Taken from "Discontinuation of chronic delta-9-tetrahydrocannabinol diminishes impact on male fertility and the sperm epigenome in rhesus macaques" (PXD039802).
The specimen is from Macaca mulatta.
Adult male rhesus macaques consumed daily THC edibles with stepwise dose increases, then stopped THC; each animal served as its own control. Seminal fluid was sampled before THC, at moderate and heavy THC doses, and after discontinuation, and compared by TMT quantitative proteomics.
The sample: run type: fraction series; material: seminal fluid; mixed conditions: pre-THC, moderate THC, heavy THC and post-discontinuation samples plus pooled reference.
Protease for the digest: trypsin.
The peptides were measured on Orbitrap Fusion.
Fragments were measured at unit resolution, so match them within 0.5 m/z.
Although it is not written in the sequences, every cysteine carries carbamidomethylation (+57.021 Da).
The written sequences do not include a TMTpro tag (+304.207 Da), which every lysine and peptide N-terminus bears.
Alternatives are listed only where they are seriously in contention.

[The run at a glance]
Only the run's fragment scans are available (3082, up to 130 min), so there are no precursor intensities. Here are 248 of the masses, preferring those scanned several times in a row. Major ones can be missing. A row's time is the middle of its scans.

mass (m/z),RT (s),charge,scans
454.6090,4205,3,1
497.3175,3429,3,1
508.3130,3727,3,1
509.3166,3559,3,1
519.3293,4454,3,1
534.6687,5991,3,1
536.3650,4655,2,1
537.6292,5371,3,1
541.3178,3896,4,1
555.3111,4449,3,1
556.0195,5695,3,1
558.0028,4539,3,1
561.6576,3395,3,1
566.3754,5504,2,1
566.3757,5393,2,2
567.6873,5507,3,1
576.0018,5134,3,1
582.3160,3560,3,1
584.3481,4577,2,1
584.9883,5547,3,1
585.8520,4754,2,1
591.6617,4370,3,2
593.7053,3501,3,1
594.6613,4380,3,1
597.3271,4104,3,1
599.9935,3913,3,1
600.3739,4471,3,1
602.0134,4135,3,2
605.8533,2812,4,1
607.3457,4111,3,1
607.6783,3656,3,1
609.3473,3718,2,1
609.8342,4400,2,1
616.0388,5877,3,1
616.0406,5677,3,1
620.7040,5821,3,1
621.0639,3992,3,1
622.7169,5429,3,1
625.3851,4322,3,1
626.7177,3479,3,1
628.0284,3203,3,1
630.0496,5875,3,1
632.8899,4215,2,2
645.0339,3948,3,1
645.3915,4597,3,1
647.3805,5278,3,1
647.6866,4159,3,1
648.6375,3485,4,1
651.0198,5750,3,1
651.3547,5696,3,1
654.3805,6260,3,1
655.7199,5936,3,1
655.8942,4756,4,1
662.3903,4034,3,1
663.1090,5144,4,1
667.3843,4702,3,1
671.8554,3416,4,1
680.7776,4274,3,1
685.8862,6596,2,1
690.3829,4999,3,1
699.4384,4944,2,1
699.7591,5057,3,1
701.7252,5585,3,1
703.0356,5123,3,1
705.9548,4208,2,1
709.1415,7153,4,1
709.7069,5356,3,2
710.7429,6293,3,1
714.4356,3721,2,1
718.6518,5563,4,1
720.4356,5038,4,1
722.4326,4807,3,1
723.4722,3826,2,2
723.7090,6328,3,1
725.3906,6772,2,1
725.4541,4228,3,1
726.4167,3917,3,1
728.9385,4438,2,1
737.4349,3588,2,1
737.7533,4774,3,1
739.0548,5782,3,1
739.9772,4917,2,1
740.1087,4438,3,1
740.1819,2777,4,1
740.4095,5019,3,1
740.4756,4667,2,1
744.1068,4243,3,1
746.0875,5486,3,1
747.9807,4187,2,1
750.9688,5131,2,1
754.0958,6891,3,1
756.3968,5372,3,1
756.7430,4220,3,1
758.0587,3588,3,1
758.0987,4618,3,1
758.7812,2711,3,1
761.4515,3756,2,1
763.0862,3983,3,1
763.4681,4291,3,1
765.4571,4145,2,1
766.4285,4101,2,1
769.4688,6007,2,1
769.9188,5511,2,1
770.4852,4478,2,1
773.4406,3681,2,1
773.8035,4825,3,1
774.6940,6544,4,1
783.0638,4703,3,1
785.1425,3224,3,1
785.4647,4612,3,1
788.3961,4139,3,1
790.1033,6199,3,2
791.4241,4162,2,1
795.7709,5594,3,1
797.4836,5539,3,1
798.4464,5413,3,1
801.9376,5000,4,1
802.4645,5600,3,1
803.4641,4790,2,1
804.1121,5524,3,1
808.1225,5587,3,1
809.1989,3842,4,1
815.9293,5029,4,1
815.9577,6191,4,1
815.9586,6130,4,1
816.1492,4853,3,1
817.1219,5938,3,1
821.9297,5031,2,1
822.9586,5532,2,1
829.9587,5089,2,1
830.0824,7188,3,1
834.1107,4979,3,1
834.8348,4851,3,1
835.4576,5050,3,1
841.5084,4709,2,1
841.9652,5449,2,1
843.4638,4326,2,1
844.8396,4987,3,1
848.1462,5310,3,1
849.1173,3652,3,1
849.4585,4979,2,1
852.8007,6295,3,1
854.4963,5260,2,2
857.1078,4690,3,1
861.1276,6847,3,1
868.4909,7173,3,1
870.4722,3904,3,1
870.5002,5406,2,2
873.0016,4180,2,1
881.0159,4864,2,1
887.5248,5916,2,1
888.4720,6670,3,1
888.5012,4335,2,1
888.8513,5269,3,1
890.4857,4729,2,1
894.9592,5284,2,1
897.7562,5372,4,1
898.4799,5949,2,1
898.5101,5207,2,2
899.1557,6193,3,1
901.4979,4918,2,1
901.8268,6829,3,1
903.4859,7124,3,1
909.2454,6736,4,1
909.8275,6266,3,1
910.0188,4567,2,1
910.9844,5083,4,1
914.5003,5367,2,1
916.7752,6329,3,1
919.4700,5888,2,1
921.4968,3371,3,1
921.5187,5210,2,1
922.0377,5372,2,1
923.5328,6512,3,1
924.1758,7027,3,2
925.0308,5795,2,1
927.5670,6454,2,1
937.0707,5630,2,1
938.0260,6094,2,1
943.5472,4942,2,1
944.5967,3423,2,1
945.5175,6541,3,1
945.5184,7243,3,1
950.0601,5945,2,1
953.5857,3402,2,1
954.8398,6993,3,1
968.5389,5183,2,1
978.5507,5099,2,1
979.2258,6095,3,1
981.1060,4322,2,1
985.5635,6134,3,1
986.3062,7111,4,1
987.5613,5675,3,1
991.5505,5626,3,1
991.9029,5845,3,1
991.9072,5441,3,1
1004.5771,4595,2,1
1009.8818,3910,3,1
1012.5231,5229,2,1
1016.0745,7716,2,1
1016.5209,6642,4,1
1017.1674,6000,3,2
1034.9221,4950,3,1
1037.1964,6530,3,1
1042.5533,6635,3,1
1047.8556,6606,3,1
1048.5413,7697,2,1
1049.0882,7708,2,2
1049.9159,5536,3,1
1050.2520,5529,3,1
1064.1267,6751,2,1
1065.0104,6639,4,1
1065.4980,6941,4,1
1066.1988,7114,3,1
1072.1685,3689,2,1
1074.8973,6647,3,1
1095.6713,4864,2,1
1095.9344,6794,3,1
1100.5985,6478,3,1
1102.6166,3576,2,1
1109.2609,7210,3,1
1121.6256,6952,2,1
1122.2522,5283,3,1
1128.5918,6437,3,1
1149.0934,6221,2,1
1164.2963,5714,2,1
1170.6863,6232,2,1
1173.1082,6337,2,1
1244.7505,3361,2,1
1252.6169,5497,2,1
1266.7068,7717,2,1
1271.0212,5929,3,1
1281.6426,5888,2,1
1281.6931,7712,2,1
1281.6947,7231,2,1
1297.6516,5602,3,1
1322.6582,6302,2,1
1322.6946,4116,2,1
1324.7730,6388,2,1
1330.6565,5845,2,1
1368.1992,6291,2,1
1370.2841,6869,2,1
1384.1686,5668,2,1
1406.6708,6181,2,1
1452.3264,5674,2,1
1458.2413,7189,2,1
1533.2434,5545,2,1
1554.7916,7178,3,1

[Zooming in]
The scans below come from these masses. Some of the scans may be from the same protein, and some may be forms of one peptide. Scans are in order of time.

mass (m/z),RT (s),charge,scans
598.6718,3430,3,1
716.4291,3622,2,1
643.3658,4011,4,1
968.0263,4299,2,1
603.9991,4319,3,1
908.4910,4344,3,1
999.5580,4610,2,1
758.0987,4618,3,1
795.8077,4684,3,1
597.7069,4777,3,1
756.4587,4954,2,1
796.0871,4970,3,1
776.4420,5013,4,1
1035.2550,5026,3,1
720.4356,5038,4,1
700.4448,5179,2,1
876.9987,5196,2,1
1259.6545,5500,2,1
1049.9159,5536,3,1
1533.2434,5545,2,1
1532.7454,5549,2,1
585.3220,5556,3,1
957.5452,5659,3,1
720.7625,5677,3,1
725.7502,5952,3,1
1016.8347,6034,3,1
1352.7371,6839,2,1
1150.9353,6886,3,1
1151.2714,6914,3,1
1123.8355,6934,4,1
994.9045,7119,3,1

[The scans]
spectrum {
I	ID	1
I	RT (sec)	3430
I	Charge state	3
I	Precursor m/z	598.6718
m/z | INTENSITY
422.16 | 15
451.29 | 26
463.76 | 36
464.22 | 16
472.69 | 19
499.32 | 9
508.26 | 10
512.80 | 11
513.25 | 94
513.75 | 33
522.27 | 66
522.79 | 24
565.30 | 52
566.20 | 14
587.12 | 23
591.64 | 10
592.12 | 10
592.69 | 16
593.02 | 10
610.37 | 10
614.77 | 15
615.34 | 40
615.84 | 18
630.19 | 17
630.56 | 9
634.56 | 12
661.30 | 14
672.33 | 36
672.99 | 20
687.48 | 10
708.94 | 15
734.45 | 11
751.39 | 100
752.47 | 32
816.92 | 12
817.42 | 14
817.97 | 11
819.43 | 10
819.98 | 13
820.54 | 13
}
What it could be:
1) HCLQTVWNK [0.99]
Source protein: Prosaposin (EGK_19750, G7N278)
Matched peaks: y1 = 451.29 | y2 = 565.30 | y3 = 751.39 | b4 2+ = 422.16 | b5 2+ = 472.69 | b6 2+ = 522.27 | b7 2+ = 615.34 | b8 2+ = 672.33 | y2 isotope = 566.20 | y3 isotope = 752.47

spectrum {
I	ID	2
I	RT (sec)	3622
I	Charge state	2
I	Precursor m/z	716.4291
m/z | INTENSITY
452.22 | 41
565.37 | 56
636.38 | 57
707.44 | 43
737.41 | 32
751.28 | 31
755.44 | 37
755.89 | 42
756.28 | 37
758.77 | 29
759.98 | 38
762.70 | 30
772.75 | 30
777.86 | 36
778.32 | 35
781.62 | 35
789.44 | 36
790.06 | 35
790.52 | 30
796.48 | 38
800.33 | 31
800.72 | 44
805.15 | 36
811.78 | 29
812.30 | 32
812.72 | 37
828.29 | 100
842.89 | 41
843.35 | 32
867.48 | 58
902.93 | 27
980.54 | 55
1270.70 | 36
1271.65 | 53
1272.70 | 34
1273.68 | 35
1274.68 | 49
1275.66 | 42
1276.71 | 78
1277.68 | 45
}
What it could be:
1) FSGSLAGGK [0.90]
Source protein: a variant or close relative of IGLV7-88*01 (IGLV7-88, A0AA48PAG9)
Matched peaks: y3 = 565.37 | y4 = 636.38 | y8 = 980.54 | b1 = 452.22 | b5 = 796.48 | b6 = 867.48 | precursor-H2O 2+ = 707.44

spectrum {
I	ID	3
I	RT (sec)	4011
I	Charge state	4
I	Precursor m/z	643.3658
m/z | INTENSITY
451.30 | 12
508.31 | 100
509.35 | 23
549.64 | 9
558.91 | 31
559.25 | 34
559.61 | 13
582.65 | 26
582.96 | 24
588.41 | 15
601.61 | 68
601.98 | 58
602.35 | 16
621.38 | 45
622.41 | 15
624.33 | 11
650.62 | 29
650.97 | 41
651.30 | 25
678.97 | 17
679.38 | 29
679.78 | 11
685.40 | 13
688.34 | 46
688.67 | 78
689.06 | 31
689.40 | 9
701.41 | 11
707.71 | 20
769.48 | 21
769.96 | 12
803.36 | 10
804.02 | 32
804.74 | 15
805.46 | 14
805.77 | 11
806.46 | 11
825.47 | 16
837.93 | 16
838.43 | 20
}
What it could be:
1) VALLSGGGSGHEPAHAGFIGK [0.99]
Source protein: Triokinase/FMN cyclase (TKFC, A0A1D5QHT8)
Matched peaks: y1 = 451.30 | y2 = 508.31 | y3 = 621.38 | y5 = 825.47 | b3 = 588.41 | b4 = 701.41 | b12 2+ = 685.40 | b14 2+ = 769.48 | b15 2+ = 837.93 | b15 3+ = 559.25 | b18 3+ = 650.97 | b19 3+ = 688.67 | y9 2+ or b17 3+ = 601.61 | y2 isotope = 509.35 | y3 isotope = 622.41

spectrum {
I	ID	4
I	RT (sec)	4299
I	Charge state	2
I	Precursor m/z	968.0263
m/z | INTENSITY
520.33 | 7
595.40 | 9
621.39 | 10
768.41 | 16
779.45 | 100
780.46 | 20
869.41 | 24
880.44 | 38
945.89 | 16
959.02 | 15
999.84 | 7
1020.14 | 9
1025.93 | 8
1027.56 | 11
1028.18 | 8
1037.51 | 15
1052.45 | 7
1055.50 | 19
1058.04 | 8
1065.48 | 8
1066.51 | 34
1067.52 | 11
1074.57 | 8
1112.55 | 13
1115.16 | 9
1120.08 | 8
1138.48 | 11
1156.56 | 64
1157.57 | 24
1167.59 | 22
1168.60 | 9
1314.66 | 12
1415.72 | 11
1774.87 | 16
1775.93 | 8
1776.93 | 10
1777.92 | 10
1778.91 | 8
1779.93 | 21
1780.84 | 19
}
What it could be: none found

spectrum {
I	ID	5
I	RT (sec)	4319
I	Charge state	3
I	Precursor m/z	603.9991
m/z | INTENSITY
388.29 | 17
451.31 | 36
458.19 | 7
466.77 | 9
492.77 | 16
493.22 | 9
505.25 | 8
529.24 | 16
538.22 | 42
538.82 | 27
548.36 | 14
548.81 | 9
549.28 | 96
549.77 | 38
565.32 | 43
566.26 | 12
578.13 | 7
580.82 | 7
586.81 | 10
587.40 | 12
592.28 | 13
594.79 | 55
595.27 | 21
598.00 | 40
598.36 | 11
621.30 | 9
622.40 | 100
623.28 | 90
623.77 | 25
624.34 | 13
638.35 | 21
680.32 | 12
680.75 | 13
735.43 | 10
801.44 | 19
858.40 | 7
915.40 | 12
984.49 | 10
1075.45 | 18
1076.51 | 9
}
What it could be:
1) SFVYGGCLGNK [0.99]
Source protein: Kunitz-type protease inhibitor 1 (SPINT1, A0A5F8AJH6)
Matched peaks: y1 = 451.31 | y2 = 565.32 | y3 = 622.40 | y4 = 735.43 | y7 2+ = 505.25 | y8 2+ = 586.81 | b3 = 638.35 | b4 = 801.44 | b5 = 858.40 | b6 = 915.40 | b6 2+ = 458.19 | b7 = 1075.45 | b7 2+ = 538.22 | b8 2+ = 594.79 | b9 2+ = 623.77 | b10 2+ = 680.32 | y2-NH3 = 548.36 | b7-H2O 2+ = 529.24 | precursor-H2O 3+ = 598.00 | y2 isotope = 566.26 | b7 isotope = 1076.51

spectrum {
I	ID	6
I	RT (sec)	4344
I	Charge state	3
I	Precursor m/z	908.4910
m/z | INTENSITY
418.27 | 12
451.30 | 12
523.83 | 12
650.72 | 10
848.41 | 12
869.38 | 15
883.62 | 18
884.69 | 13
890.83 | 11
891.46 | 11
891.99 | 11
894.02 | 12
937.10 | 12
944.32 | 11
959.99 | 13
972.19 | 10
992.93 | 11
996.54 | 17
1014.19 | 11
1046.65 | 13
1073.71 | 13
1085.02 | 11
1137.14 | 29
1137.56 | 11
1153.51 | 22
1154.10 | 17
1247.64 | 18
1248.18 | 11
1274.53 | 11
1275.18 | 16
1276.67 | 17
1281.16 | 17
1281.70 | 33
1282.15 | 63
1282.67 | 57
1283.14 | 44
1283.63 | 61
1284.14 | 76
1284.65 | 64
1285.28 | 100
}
What it could be:
1) LCAGYSENTFTEYKK [0.99]
Source protein: Vitamin D-binding protein (GC, F6WR51)
Matched peaks: y1 = 451.30 | y2 = 883.62 | y3 = 1046.65 | y3 2+ = 523.83 | y5 = 1276.67 | y13 2+ = 1073.71 | y14 2+ = 1153.51 | b1 = 418.27 | b5 = 869.38 | b9 2+ = 650.72 | b14 2+ = 1137.14

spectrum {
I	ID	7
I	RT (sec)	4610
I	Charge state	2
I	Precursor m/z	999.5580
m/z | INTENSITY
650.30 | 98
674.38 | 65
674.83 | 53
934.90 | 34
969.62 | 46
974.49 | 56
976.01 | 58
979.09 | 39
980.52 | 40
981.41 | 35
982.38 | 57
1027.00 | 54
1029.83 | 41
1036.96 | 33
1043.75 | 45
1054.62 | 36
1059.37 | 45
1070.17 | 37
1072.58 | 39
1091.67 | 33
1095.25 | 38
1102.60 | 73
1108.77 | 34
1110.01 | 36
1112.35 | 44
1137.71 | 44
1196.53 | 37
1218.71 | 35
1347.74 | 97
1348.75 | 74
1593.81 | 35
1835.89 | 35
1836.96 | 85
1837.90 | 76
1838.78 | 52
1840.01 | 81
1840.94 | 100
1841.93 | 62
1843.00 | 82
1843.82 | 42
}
What it could be:
1) VMDKYTFELSR as its M+1 isotope [0.55]
2) something else [0.45]
Source protein: Vitamin D-binding protein (GC, F6WR51), if the peptide is right
Matched peaks: y8 = 1347.74 | y10 = 1593.81 | b3 = 650.30 | y8 isotope = 1348.75

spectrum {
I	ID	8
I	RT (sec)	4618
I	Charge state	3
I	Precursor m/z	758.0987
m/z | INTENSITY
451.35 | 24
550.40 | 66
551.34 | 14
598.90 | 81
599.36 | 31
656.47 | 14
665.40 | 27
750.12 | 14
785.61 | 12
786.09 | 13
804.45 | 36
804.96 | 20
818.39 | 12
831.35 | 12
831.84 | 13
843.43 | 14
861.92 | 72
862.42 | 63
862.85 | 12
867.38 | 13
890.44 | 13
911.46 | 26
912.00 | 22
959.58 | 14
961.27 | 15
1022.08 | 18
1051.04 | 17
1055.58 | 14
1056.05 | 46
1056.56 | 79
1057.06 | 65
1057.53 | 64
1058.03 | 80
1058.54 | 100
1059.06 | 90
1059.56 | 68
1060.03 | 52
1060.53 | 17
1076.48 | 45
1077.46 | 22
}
What it could be:
1) SFYGMADKVDVK [0.99]
Source protein: Alpha-1,6-mannosyl-glycoprotein 2-beta-N-acetylglucosaminyltransferase (MGAT2, G7MXP7)
Matched peaks: y1 = 451.35 | y2 = 550.40 | y3 = 665.40 | y5 2+ = 598.90 | y6 2+ = 656.47 | y9 2+ = 786.09 | y10 2+ = 867.38 | b5 = 890.44 | b7 = 1076.48 | b9 2+ = 804.45 | b10 2+ = 861.92 | b11 2+ = 911.46 | y2 isotope = 551.34 | b7 isotope = 1077.46

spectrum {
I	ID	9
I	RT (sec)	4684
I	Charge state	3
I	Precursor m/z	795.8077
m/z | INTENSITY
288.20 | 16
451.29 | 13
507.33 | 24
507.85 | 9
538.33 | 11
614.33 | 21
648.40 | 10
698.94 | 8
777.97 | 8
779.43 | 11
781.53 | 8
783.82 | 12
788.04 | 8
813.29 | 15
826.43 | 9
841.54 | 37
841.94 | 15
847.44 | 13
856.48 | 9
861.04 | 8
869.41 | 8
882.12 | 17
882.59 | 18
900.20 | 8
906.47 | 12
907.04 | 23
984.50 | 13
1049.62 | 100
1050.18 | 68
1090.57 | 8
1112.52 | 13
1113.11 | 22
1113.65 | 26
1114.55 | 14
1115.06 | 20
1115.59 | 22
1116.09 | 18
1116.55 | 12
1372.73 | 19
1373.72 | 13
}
What it could be:
1) IKYPGQTTTLTGLDIR [0.85]
2) something else [0.15]
Source protein: Carbonic anhydrase (CA6, F7GGG0)
Matched peaks: y2 = 288.20 | y10 = 1090.57 | y13 = 1372.73 | y15 2+ = 984.50 | b3 2+ = 507.33 | b6 2+ = 648.40 | b7 2+ = 698.94 | b10 2+ = 856.48 | b11 2+ = 907.04 | b14 2+ = 1049.62 | b10-H2O 2+ = 847.44 | y13 isotope = 1373.72

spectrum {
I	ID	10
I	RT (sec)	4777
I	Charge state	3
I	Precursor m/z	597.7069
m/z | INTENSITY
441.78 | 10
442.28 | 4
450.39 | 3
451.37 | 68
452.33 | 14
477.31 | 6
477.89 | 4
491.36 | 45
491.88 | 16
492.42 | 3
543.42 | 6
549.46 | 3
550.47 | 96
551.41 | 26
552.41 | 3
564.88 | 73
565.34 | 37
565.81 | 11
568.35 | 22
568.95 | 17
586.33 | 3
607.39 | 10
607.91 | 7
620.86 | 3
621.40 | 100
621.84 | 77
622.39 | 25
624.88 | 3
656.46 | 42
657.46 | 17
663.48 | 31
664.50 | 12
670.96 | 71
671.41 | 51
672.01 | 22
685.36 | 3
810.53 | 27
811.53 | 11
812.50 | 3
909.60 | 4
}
What it could be:
1) THLPEVFLVK [0.99]
Source protein: Vitamin D-binding protein (GC, F6WR51)
Matched peaks: y1 = 451.37 | y2 = 550.47 | y3 = 663.48 | y4 = 810.53 | y5 = 909.60 | y7 2+ = 568.35 | y8 2+ = 624.88 | b2 = 543.42 | b3 = 656.46 | b5 2+ = 441.78 | b6 2+ = 491.36 | b7 2+ = 564.88 | b8 2+ = 621.40 | b9 2+ = 670.96 | y1 isotope = 452.33 | y2 isotope = 551.41 | b3 isotope = 657.46 | y3 isotope = 664.50 | y4 isotope = 811.53

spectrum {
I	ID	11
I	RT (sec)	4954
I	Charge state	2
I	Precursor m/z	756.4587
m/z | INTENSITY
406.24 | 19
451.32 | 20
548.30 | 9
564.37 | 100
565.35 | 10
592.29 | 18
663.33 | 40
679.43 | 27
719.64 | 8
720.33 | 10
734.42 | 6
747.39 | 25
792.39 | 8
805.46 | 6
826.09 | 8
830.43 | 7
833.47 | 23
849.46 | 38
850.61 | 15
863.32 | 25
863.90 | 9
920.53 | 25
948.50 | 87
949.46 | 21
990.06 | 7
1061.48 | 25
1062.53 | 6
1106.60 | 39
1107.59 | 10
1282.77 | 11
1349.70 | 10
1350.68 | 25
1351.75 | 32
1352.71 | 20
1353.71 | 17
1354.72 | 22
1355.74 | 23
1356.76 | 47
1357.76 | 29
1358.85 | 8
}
What it could be:
1) TWAGIDLK [0.99]
Source protein: Kunitz-type protease inhibitor 1 (SPINT1, A0A5F8AJH6)
Matched peaks: y1 = 451.32 | y2 = 564.37 | y3 = 679.43 | y4 = 792.39 | y5 = 849.46 | y6 = 920.53 | y7 = 1106.60 | b1 = 406.24 | b2 = 592.29 | b3 = 663.33 | b4 = 720.33 | b5 = 833.47 | b6 = 948.50 | b7 = 1061.48 | a5 = 805.46 | precursor-H2O 2+ = 747.39 | y2 isotope = 565.35 | y5 isotope = 850.61 | b6 isotope = 949.46 | b7 isotope = 1062.53 | y7 isotope = 1107.59

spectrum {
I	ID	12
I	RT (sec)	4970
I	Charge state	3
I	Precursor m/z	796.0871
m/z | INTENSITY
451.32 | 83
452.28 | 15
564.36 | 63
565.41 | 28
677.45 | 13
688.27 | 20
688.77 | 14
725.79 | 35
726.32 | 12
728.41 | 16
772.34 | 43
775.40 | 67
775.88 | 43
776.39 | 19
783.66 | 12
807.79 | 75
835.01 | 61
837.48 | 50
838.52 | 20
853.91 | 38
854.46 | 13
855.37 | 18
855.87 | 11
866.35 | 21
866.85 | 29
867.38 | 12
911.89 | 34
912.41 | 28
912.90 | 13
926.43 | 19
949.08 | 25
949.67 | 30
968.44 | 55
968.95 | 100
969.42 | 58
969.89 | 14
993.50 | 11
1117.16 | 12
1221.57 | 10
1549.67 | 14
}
What it could be:
1) TNYNTCYTAGVCLLK [0.90]
Source protein: Ectodysplasin-A (EDA, F7EZD2)
Matched peaks: y1 = 451.32 | y2 = 564.36 | y3 = 677.45 | y4 = 837.48 | y6 = 993.50 | b7 = 1221.57 | b10 2+ = 725.79 | b11 = 1549.67 | b11 2+ = 775.40 | b12 2+ = 855.37 | b13 2+ = 911.89 | b14 2+ = 968.95 | b9-H2O 2+ = 688.27 | y1 isotope = 452.28 | y2 isotope = 565.41 | y4 isotope = 838.52

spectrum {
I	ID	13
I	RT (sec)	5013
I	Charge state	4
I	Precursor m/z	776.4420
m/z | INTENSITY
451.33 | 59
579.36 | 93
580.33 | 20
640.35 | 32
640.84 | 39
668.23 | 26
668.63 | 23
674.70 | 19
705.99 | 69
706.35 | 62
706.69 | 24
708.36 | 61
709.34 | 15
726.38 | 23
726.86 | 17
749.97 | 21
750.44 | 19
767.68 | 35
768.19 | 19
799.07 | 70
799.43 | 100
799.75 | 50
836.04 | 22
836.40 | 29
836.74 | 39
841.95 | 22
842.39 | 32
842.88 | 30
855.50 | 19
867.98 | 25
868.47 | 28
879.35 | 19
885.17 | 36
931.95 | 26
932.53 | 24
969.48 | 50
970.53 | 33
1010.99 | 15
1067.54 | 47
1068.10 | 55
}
What it could be:
1) AVCVLKGDSPVQGTINFEQK [0.99]
Source protein: Superoxide dismutase [Cu-Zn] (SOD1, Q8HXQ0)
Matched peaks: y1 = 451.33 | y2 = 579.36 | y3 = 708.36 | y4 = 855.50 | y5 = 969.48 | b6 2+ = 640.35 | b8 2+ = 726.38 | b11 2+ = 868.47 | b12 2+ = 931.95 | b14 2+ = 1010.99 | b15 2+ = 1068.10 | y2 isotope = 580.33 | y3 isotope = 709.34 | y5 isotope = 970.53

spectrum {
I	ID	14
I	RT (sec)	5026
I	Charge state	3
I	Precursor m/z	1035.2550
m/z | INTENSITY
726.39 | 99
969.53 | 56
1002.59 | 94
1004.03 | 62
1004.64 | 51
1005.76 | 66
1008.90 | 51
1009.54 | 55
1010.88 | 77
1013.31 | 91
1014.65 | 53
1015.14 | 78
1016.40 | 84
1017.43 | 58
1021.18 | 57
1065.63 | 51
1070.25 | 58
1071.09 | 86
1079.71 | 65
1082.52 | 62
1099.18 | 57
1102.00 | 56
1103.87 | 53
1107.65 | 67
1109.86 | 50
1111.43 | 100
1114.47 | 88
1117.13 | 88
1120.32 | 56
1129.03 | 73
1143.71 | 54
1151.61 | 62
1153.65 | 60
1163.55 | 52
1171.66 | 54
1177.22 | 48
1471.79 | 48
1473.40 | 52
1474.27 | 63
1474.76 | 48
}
What it could be:
1) AVCVLKGDSPVQGTINFEQK as its M+1 isotope [0.40]
2) something else [0.60]
Source protein: Superoxide dismutase [Cu-Zn] (SOD1, Q8HXQ0), if the peptide is right
Matched peaks: y5 = 969.53 | y6 = 1082.52 | y15 2+ = 1129.03

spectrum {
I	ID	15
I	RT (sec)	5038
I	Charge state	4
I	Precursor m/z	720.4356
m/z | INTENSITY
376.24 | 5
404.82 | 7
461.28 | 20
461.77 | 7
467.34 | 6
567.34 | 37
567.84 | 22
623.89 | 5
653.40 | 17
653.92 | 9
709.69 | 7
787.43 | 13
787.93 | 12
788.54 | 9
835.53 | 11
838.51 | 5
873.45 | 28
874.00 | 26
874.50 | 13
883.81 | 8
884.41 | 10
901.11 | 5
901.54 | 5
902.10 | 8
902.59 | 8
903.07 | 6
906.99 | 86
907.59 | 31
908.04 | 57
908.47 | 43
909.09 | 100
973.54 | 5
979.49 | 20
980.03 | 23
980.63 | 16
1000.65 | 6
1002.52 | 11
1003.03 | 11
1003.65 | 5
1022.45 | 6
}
What it could be:
1) AKLPDATPTELAELVNKR [0.99]
Source protein: Vitamin D-binding protein (GC, F6WR51)
Matched peaks: y5 2+ = 467.34 | y8 2+ = 623.89 | y11 2+ = 787.43 | y15 2+ = 980.03 | y17 3+ = 835.53 | b1 = 376.24 | b2 2+ = 404.82 | b3 2+ = 461.28 | b12 2+ = 909.09 | b13 2+ = 973.54 | b17 3+ = 902.59 | b4-H2O = 1000.65 | b5 2+ or y7 2+ = 567.34 | b7 2+ or y15 3+ = 653.40 | y13 2+ or b11 2+ = 873.45

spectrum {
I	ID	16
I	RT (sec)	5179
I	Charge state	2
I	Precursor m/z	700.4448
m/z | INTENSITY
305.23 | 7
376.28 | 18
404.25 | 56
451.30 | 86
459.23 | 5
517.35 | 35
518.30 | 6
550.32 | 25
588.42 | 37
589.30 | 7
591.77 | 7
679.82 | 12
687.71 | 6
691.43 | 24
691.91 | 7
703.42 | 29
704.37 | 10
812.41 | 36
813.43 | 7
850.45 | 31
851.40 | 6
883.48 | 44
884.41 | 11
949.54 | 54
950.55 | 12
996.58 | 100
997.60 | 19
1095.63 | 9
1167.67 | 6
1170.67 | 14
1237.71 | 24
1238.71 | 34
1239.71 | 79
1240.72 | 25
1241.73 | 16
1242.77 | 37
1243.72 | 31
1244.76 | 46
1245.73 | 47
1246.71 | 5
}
What it could be:
1) VLADFVK [0.99]
Source protein: Carbonic anhydrase (CA6, F7GGG0)
Matched peaks: y1 = 451.30 | y2 = 550.32 | y4 = 812.41 | y5 = 883.48 | y6 = 996.58 | b1 = 404.25 | b2 = 517.35 | b3 = 588.42 | b4 = 703.42 | b5 = 850.45 | b6 = 949.54 | a1 = 376.28 | precursor-H2O 2+ = 691.43 | b2 isotope = 518.30 | b3 isotope = 589.30 | b4 isotope = 704.37 | y4 isotope = 813.43 | b5 isotope = 851.40 | y5 isotope = 884.41 | b6 isotope = 950.55 | y6 isotope = 997.60

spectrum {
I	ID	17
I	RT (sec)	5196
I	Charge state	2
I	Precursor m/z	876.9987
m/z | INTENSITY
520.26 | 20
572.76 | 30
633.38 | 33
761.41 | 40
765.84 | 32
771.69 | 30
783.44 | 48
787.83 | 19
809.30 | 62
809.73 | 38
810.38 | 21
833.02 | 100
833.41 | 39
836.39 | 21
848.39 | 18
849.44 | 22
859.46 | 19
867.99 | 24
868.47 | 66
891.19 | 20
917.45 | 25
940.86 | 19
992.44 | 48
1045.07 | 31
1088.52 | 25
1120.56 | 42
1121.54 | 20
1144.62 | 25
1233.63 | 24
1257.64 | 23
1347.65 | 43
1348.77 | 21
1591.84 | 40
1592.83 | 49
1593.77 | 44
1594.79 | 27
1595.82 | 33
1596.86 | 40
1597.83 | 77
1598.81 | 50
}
What it could be:
1) TNIQGVNLLFSSR [0.99]
Source protein: Putative: complement C4-A isoform 1 (C4A, H9FF97)
Matched peaks: y7 = 836.39 | y9 = 992.44 | y10 = 1120.56 | y11 = 1233.63 | y12 = 1347.65 | b2 = 520.26 | b3 = 633.38 | b4 = 761.41 | b8 = 1144.62 | b9 = 1257.64 | b6 or y8-H2O = 917.45 | precursor-H2O 2+ = 867.99 | y10 isotope = 1121.54 | y12 isotope = 1348.77

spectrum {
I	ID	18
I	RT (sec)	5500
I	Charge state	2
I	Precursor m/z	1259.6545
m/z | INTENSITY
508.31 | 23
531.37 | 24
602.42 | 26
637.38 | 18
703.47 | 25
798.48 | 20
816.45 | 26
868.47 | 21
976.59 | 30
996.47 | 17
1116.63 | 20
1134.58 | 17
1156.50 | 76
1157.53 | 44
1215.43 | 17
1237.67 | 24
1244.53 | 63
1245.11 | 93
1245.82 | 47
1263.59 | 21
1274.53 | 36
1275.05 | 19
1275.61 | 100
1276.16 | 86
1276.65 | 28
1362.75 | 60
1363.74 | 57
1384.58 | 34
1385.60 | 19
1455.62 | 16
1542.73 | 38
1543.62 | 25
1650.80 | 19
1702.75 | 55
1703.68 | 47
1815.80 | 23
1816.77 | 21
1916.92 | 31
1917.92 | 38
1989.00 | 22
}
What it could be:
1) LLATLCSAEVCQCAEGK [0.99]
Source protein: Putative: complement C4-A isoform 1 (C4A, H9FF97)
Matched peaks: y2 = 508.31 | y3 = 637.38 | y5 = 868.47 | y6 = 996.47 | y7 = 1156.50 | y9 = 1384.58 | y10 = 1455.62 | y11 = 1542.73 | y12 = 1702.75 | y13 = 1815.80 | y14 = 1916.92 | b2 = 531.37 | b3 = 602.42 | b4 = 703.47 | b5 = 816.45 | b6 = 976.59 | b8 = 1134.58 | b9 = 1263.59 | b10 = 1362.75 | b12 = 1650.80 | y8-H2O = 1237.67 | b5-H2O = 798.48 | b8-H2O = 1116.63 | y7 isotope = 1157.53 | b10 isotope = 1363.74 | y9 isotope = 1385.60 | y11 isotope = 1543.62 | y12 isotope = 1703.68 | y13 isotope = 1816.77 | y14 isotope = 1917.92

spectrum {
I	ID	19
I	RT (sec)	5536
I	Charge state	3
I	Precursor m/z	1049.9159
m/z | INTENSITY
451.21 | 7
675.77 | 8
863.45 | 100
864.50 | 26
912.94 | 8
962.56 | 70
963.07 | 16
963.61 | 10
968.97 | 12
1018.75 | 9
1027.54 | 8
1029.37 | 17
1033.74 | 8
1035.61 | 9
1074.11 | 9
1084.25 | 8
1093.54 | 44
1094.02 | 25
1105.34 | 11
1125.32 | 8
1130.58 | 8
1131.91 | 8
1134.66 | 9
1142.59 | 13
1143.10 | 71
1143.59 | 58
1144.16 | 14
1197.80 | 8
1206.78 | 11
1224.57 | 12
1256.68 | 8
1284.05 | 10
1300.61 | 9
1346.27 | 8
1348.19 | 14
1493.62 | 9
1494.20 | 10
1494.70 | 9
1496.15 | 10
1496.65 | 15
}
What it could be:
1) KLGQSLDCNAEVYVVPWEK [0.90]
Source protein: Cystatin kininogen-type domain-containing protein (KNG1, G7MK69)
Matched peaks: y1 = 451.21 | y4 = 863.45 | y5 = 962.56 | y7 = 1224.57 | b4 = 1035.61 | b7 2+ = 675.77 | b11 2+ = 912.94 | b14 2+ = 1093.54 | b15 2+ = 1143.10 | b4-NH3 = 1018.75 | y4 isotope = 864.50

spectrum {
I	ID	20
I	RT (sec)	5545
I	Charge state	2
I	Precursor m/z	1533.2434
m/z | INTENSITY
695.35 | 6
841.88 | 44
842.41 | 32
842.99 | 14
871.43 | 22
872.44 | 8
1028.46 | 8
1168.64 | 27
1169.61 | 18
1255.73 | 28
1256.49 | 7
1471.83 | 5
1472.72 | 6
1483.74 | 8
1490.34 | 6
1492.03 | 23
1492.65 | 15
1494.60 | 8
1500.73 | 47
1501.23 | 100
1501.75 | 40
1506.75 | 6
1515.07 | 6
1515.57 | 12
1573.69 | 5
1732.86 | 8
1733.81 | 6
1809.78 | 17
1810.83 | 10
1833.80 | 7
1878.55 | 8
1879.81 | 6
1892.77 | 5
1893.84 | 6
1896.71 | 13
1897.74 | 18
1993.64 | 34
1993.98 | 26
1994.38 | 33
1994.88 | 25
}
What it could be:
1) NYLSM[+15.9949]VGSCCTSESPTVCFLK as its M+1 isotope [0.99]
Source protein: Vitamin D-binding protein (GC, F6WR51)
Matched peaks: y4 = 871.43 | y7 = 1168.64 | y8 = 1255.73 | y10 = 1471.83 | y12 = 1732.86 | y13 = 1892.77 | b3 = 695.35 | b6 = 1028.46 | b10 = 1492.65 | b13 = 1809.78 | b14 = 1896.71 | b15 = 1993.98 | b14-NH3 = 1879.81 | y4 isotope = 872.44 | y7 isotope = 1169.61 | y12 isotope = 1733.81 | b13 isotope = 1810.83 | y13 isotope = 1893.84 | b14 isotope = 1897.74

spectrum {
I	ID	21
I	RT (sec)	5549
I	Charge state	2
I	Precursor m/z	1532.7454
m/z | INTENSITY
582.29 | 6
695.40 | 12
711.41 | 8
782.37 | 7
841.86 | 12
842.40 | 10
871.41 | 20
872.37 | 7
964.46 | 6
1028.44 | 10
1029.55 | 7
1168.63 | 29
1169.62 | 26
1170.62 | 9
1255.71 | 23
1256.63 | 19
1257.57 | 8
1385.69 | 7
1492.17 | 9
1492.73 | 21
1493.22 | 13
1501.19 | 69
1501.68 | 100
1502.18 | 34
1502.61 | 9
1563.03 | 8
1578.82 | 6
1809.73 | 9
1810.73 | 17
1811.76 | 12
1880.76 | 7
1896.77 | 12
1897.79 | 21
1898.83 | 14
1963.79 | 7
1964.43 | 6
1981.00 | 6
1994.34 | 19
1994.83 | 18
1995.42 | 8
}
What it could be:
1) NYLSM[+15.9949]VGSCCTSESPTVCFLK [0.99]
Source protein: Vitamin D-binding protein (GC, F6WR51)
Matched peaks: y3 = 711.41 | y4 = 871.41 | y7 = 1168.63 | y8 = 1255.71 | b2 = 582.29 | b3 = 695.40 | b4 = 782.37 | b6 = 1028.44 | b10 = 1492.73 | b13 = 1809.73 | b14 = 1896.77 | y4 isotope = 872.37 | b6 isotope = 1029.55 | y7 isotope = 1169.62 | y8 isotope = 1256.63

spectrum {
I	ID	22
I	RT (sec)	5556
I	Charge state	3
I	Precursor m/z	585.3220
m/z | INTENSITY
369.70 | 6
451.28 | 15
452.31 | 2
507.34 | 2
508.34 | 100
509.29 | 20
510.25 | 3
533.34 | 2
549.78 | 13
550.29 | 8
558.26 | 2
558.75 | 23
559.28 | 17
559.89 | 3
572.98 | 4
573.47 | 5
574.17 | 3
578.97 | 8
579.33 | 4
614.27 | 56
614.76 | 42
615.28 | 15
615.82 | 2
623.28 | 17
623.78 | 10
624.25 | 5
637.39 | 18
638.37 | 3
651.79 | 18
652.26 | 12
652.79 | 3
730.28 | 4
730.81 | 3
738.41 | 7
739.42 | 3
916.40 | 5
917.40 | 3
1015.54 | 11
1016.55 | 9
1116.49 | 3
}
What it could be:
1) WYFDVTEGK as its M+1 isotope [0.90]
Source protein: Amyloid-beta A4 protein (EGK_13348, A0A8J8XRV9)
Matched peaks: y1 = 451.28 | y2 = 508.34 | y3 = 637.39 | y4 = 738.41 | y4 2+ = 369.70 | y7 2+ = 550.29 | b4 = 916.40 | b5 = 1015.54 | b6 = 1116.49 | b6 2+ = 558.75 | b7 2+ = 623.78 | b8 2+ = 651.79 | b6-H2O 2+ = 549.78 | b7-H2O 2+ = 614.27 | y1 isotope = 452.31 | y2 isotope = 509.29 | y3 isotope = 638.37 | y4 isotope = 739.42 | b4 isotope = 917.40

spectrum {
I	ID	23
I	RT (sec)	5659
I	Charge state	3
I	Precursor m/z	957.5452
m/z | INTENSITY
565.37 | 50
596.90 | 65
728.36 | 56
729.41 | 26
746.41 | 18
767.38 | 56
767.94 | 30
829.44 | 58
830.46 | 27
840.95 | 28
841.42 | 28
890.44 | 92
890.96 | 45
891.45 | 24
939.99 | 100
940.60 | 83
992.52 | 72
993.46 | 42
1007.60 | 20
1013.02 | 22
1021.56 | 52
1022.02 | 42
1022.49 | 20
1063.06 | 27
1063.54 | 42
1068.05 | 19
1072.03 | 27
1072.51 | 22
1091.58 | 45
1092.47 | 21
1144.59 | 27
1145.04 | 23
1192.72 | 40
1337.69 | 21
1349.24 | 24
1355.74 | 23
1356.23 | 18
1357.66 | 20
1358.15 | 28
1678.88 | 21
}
What it could be:
1) NKDLLPEDFVVYTYNK [0.99]
Source protein: ADAM metallopeptidase domain 9 (ADAM9, F6SG12)
Matched peaks: y2 = 565.37 | y3 = 728.36 | y4 = 829.44 | y5 = 992.52 | y6 = 1091.58 | y8 = 1337.69 | y11 = 1678.88 | b5 = 1192.72 | b5 2+ = 596.90 | b8 2+ = 767.38 | b9 2+ = 841.42 | b10 2+ = 890.44 | b11 2+ = 939.99 | b12 2+ = 1021.56 | b13 2+ = 1072.03 | b13-H2O 2+ = 1063.06 | b14-H2O 2+ = 1144.59 | b12-NH3 2+ or b12-H2O 2+ = 1013.02 | y3 isotope = 729.41 | y4 isotope = 830.46 | y5 isotope = 993.46 | y6 isotope = 1092.47

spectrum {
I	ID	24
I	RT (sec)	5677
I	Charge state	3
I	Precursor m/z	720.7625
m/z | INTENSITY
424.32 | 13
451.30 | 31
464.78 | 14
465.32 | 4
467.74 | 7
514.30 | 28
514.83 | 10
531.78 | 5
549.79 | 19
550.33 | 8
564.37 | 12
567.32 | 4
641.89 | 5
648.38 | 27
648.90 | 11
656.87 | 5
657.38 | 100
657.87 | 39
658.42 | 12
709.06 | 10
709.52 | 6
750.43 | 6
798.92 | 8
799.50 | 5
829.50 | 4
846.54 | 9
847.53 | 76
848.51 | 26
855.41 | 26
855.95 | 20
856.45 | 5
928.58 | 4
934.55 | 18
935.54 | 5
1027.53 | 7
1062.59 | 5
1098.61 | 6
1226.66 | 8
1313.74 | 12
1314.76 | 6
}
What it could be:
1) GPEVQLVAQSPWLK [0.99]
Source protein: Putative: complement C4-A isoform 1 (C4A, H9FF97)
Matched peaks: y1 = 451.30 | y2 = 564.37 | y3 = 750.43 | y4 = 847.53 | y4 2+ = 424.32 | y5 = 934.55 | y5 2+ = 467.74 | y6 = 1062.59 | y6 2+ = 531.78 | y7 2+ = 567.32 | b6 = 928.58 | b6 2+ = 464.78 | b7 = 1027.53 | b7 2+ = 514.30 | b8 = 1098.61 | b8 2+ = 549.79 | b9 = 1226.66 | b10 = 1313.74 | b10 2+ = 657.38 | b12 2+ = 798.92 | b13 2+ = 855.41 | y4-H2O = 829.50 | b10-H2O 2+ = 648.38 | b13-H2O 2+ = 846.54 | y4 isotope = 848.51 | y5 isotope = 935.54 | b10 isotope = 1314.76

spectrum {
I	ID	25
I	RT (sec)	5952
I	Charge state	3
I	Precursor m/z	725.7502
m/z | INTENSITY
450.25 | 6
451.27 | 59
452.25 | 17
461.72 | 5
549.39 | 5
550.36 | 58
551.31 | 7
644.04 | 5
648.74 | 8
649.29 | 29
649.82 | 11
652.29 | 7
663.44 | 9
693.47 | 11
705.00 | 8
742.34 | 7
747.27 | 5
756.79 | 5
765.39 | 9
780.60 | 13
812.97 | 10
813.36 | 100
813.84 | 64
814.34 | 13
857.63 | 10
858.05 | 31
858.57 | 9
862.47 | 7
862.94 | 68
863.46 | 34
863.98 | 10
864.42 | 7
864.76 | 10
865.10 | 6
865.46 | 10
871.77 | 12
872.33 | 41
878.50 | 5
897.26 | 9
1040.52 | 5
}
What it could be:
1) FPSGTFEQVSQLVK [0.99]
Source protein: Vitamin D-binding protein (GC, F6WR51)
Matched peaks: y1 = 451.27 | y2 = 550.36 | y3 = 663.44 | y5 = 878.50 | y13 2+ = 862.47 | b2 = 549.39 | b9 2+ = 649.29 | b11 2+ = 756.79 | b12 2+ = 813.36 | b13 2+ = 863.46 | y2 isotope = 551.31

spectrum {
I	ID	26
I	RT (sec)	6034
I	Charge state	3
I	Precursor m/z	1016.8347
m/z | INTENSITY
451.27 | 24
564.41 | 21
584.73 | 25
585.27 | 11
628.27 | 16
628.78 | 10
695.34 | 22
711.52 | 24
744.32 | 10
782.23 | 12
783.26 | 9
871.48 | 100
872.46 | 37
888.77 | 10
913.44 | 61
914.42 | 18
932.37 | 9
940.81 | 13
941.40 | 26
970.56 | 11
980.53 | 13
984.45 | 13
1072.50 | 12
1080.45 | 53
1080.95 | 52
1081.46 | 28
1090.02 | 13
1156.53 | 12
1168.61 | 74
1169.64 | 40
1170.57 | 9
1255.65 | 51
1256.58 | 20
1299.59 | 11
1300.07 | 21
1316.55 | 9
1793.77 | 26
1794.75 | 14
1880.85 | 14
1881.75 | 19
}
Compared with scan 21, the neutral mass is about 15.99 Da lighter. Recurring here: scan 21's b3, y3, y4, y7 and y8. Moved by the same mass: that scan's b13 to 1793.77, b14 to 1880.85.
What it could be:
1) NYLSMVGSCCTSESPTVCFLK [0.99]
Source protein: Vitamin D-binding protein (GC, F6WR51)
Matched peaks: y1 = 451.27 | y2 = 564.41 | y3 = 711.52 | y4 = 871.48 | y5 = 970.56 | y7 = 1168.61 | y7 2+ = 584.73 | y8 = 1255.65 | y8 2+ = 628.27 | b3 = 695.34 | b5 = 913.44 | b8 = 1156.53 | b9 = 1316.55 | b13 = 1793.77 | b14 = 1880.85 | b14 2+ = 941.40 | b20 2+ = 1300.07 | b15-H2O 2+ = 980.53 | b17-H2O 2+ = 1080.45 | a6 = 984.45 | b14-H2O 2+ or b14-NH3 2+ = 932.37 | y4 isotope = 872.46 | b5 isotope = 914.42 | y8 isotope = 1256.58 | b13 isotope = 1794.75 | b14 isotope = 1881.75

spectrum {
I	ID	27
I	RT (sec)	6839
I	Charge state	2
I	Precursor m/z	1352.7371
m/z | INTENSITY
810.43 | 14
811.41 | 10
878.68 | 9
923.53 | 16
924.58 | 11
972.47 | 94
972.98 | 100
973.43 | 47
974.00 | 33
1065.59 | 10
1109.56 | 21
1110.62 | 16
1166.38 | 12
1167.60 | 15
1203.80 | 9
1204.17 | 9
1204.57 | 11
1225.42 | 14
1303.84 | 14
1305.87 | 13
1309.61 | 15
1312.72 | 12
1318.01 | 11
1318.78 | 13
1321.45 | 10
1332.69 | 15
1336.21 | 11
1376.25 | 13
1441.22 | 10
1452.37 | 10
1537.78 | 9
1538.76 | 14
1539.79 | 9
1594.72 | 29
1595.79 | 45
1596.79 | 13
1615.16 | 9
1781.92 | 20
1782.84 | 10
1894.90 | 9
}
What it could be:
1) YQLTLWGPEGNILDYAN[+0.9840]K [0.20]
2) YQLTLWGPEGN[+0.9840]ILDYANK [0.15]
3) YQLTLWGPEGNILDYANK as its M+1 isotope [0.05]
4) something else [0.60]
Source protein: Alpha-N-acetylglucosaminidase (NAGLU, A0A5F8AMJ9), if the peptide is right
Matched peaks (first sequence): y9 = 1312.72 | y11 = 1538.76 | y12 = 1595.79 | y13 = 1781.92 | y14 = 1894.90 | b4 = 810.43 | b5 = 923.53 | b6 = 1109.56 | b4 isotope = 811.41 | b5 isotope = 924.58 | b6 isotope = 1110.62 | y11 isotope = 1539.79 | y12 isotope = 1596.79 | y13 isotope = 1782.84

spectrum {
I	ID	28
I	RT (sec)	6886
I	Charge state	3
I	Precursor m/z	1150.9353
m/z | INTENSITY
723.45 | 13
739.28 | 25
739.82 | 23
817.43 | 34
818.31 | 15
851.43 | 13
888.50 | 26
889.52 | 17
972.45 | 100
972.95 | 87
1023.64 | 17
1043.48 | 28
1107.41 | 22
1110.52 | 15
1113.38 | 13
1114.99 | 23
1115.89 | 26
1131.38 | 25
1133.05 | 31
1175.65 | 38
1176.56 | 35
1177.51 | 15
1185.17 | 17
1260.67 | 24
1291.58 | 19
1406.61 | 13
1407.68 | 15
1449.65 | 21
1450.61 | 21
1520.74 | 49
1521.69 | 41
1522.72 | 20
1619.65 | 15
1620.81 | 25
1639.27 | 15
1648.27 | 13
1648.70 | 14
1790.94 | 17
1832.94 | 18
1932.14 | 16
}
What it could be:
1) LVNSVAGCADDALAGLVACNPNLQLLQGHR [0.90]
Source protein: Triokinase/FMN cyclase (TKFC, A0A1D5QHT8)
Matched peaks: y6 = 723.45 | y7 = 851.43 | y10 = 1175.65 | y12 = 1449.65 | y13 = 1520.74 | y14 = 1619.65 | b5 = 817.43 | b6 = 888.50 | b10 = 1291.58 | b11 = 1406.61 | b12 2+ = 739.28 | b29 2+ = 1639.27 | b5 isotope = 818.31 | b6 isotope = 889.52 | y12 isotope = 1450.61 | y13 isotope = 1521.69

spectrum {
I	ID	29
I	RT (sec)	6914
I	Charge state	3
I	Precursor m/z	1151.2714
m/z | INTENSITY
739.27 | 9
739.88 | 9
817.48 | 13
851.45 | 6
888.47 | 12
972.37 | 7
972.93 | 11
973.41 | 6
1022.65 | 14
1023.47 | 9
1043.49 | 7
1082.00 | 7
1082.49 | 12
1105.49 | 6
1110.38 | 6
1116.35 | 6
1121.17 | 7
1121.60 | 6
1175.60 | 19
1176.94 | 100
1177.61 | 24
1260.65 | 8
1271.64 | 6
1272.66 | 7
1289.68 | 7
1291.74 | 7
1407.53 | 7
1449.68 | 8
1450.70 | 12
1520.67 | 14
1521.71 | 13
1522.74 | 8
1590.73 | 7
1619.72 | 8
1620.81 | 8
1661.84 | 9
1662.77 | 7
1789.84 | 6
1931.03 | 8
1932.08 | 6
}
What it could be:
1) LVNSVAGCADDALAGLVACNPNLQLLQGHR as its M+1 isotope [0.90]
Source protein: Triokinase/FMN cyclase (TKFC, A0A1D5QHT8)
Matched peaks: y7 = 851.45 | y10 = 1175.60 | y11 = 1289.68 | y12 = 1449.68 | y13 = 1520.67 | y14 = 1619.72 | y16 = 1789.84 | b5 = 817.48 | b6 = 888.47 | b8 = 1105.49 | b12 2+ = 739.27 | b13 = 1590.73 | b14 = 1661.84 | b17 = 1931.03 | b19 2+ = 1082.00 | y11-H2O = 1271.64 | y11-NH3 = 1272.66 | y28-H2O 3+ = 972.93 | y13 isotope = 1521.71 | y14 isotope = 1620.81 | b14 isotope = 1662.77 | b17 isotope = 1932.08

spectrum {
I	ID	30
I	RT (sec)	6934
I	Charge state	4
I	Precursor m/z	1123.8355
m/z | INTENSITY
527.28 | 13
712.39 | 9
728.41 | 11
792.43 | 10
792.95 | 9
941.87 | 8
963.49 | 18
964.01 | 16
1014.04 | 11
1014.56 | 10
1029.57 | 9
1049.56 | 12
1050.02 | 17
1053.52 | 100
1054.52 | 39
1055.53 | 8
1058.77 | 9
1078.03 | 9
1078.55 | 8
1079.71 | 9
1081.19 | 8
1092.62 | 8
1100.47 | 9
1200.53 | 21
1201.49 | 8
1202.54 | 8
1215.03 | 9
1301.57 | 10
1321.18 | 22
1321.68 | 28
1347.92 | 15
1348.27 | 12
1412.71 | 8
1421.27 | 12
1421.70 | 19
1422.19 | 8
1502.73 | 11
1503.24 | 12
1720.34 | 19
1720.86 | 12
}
What it could be: no peptide assigned

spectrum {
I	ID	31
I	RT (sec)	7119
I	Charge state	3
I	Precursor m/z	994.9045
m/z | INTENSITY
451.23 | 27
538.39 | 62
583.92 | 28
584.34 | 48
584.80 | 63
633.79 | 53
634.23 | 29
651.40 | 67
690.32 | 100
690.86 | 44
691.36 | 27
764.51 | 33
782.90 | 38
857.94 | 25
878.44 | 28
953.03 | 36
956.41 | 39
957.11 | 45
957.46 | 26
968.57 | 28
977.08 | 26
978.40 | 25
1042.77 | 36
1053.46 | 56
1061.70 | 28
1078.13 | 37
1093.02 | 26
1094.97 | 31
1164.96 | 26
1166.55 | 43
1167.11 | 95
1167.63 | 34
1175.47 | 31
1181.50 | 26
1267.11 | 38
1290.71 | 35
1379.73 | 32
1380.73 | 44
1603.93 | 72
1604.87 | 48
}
What it could be:
1) VPTADLEHVLPLAEDVTNILSK [0.99]
Source protein: Vitamin D-binding protein (GC, F6WR51)
Matched peaks: y1 = 451.23 | y2 = 538.39 | y3 = 651.40 | y4 = 764.51 | y5 = 878.44 | y12 = 1603.93 | y15 2+ = 977.08 | y21 2+ = 1290.71 | b8 2+ = 584.80 | b9 2+ = 633.79 | b10 = 1379.73 | b10 2+ = 690.32 | b15 2+ = 953.03 | b17 2+ = 1053.46 | b19 2+ = 1167.11 | b21 2+ = 1267.11 | y7-NH3 = 1061.70 | y12 isotope = 1604.87

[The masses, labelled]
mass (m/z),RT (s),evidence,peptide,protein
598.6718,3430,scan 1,HCLQTVWNK,Prosaposin (G7N278)
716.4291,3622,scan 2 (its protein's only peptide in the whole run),FSGSLAGGK,a variant or close relative of IGLV7-88 (rests on one peptide)
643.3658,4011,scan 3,VALLSGGGSGHEPAHAGFIGK,TKFC
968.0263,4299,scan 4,unassigned,-
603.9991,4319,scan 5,SFVYGGCLGNK,SPINT1
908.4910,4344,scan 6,LCAGYSENTFTEYKK,Vitamin D-binding protein (F6WR51)
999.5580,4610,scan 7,VMDKYTFELSR as its M+1 isotope (uncertain),"Vitamin D-binding protein (F6WR51), if the peptide is right"
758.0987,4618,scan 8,SFYGMADKVDVK,MGAT2
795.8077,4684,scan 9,IKYPGQTTTLTGLDIR,CA6
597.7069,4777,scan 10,THLPEVFLVK,Vitamin D-binding protein (F6WR51)
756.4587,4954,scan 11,TWAGIDLK,SPINT1
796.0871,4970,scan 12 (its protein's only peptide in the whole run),TNYNTCYTAGVCLLK,EDA (rests on one peptide)
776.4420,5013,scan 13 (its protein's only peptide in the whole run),AVCVLKGDSPVQGTINFEQK,SOD1 (rests on one peptide)
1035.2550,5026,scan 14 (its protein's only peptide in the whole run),AVCVLKGDSPVQGTINFEQK as its M+1 isotope (only a guess),"SOD1, if the peptide is right (rests on one peptide)"
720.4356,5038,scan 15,AKLPDATPTELAELVNKR,Vitamin D-binding protein (F6WR51)
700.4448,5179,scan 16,VLADFVK,CA6
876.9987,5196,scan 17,TNIQGVNLLFSSR,C4A
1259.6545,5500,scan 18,LLATLCSAEVCQCAEGK,C4A
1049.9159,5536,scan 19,KLGQSLDCNAEVYVVPWEK,KNG1
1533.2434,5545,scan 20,NYLSM[+15.9949]VGSCCTSESPTVCFLK as its M+1 isotope,Vitamin D-binding protein (F6WR51)
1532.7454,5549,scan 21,NYLSM[+15.9949]VGSCCTSESPTVCFLK,Vitamin D-binding protein (F6WR51)
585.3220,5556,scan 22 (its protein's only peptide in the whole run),WYFDVTEGK as its M+1 isotope,Amyloid-beta A4 protein (A0A8J8XRV9) (rests on one peptide)
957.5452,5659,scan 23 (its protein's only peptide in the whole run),NKDLLPEDFVVYTYNK,ADAM9 (rests on one peptide)
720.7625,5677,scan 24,GPEVQLVAQSPWLK,C4A
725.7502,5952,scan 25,FPSGTFEQVSQLVK,Vitamin D-binding protein (F6WR51)
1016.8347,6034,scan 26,NYLSMVGSCCTSESPTVCFLK,Vitamin D-binding protein (F6WR51)
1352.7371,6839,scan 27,YQLTLWGPEGNILDYAN[+0.9840]K (only a guess),"NAGLU, if the peptide is right"
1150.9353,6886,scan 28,LVNSVAGCADDALAGLVACNPNLQLLQGHR,TKFC
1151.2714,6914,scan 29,LVNSVAGCADDALAGLVACNPNLQLLQGHR as its M+1 isotope,TKFC
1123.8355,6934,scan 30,unassigned,-
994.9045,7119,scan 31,VPTADLEHVLPLAEDVTNILSK,Vitamin D-binding protein (F6WR51)

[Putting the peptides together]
- Scans 3, 28 and 29: 2 peptides of Triokinase/FMN cyclase (TKFC, A0A1D5QHT8). These scans cover residues 6-35 and 49-69 of its 598 residues.
- Scans 5 and 11: 2 peptides of Kunitz-type protease inhibitor 1 (SPINT1, A0A5F8AJH6). These scans cover residues 165-172 and 277-287 of its 667 residues.
- Scans 6, 10, 15, 20, 21, 25, 26 and 31: 6 peptides of Vitamin D-binding protein (GC, F6WR51). These scans cover residues 68-81, 197-217, 259-280, 370-379, 422-436 and 444-461 of its 509 residues. Scan 7 may belong here too.
- Scans 9 and 16: 2 peptides of Carbonic anhydrase (CA6, F7GGG0). These scans cover residues 191-206 and 236-242 of its 336 residues.
- Scans 17, 18 and 24: 3 peptides of Putative: complement C4-A isoform 1 (C4A, H9FF97). These scans cover residues 80-93, 100-112 and 1553-1569 of its 1692 residues.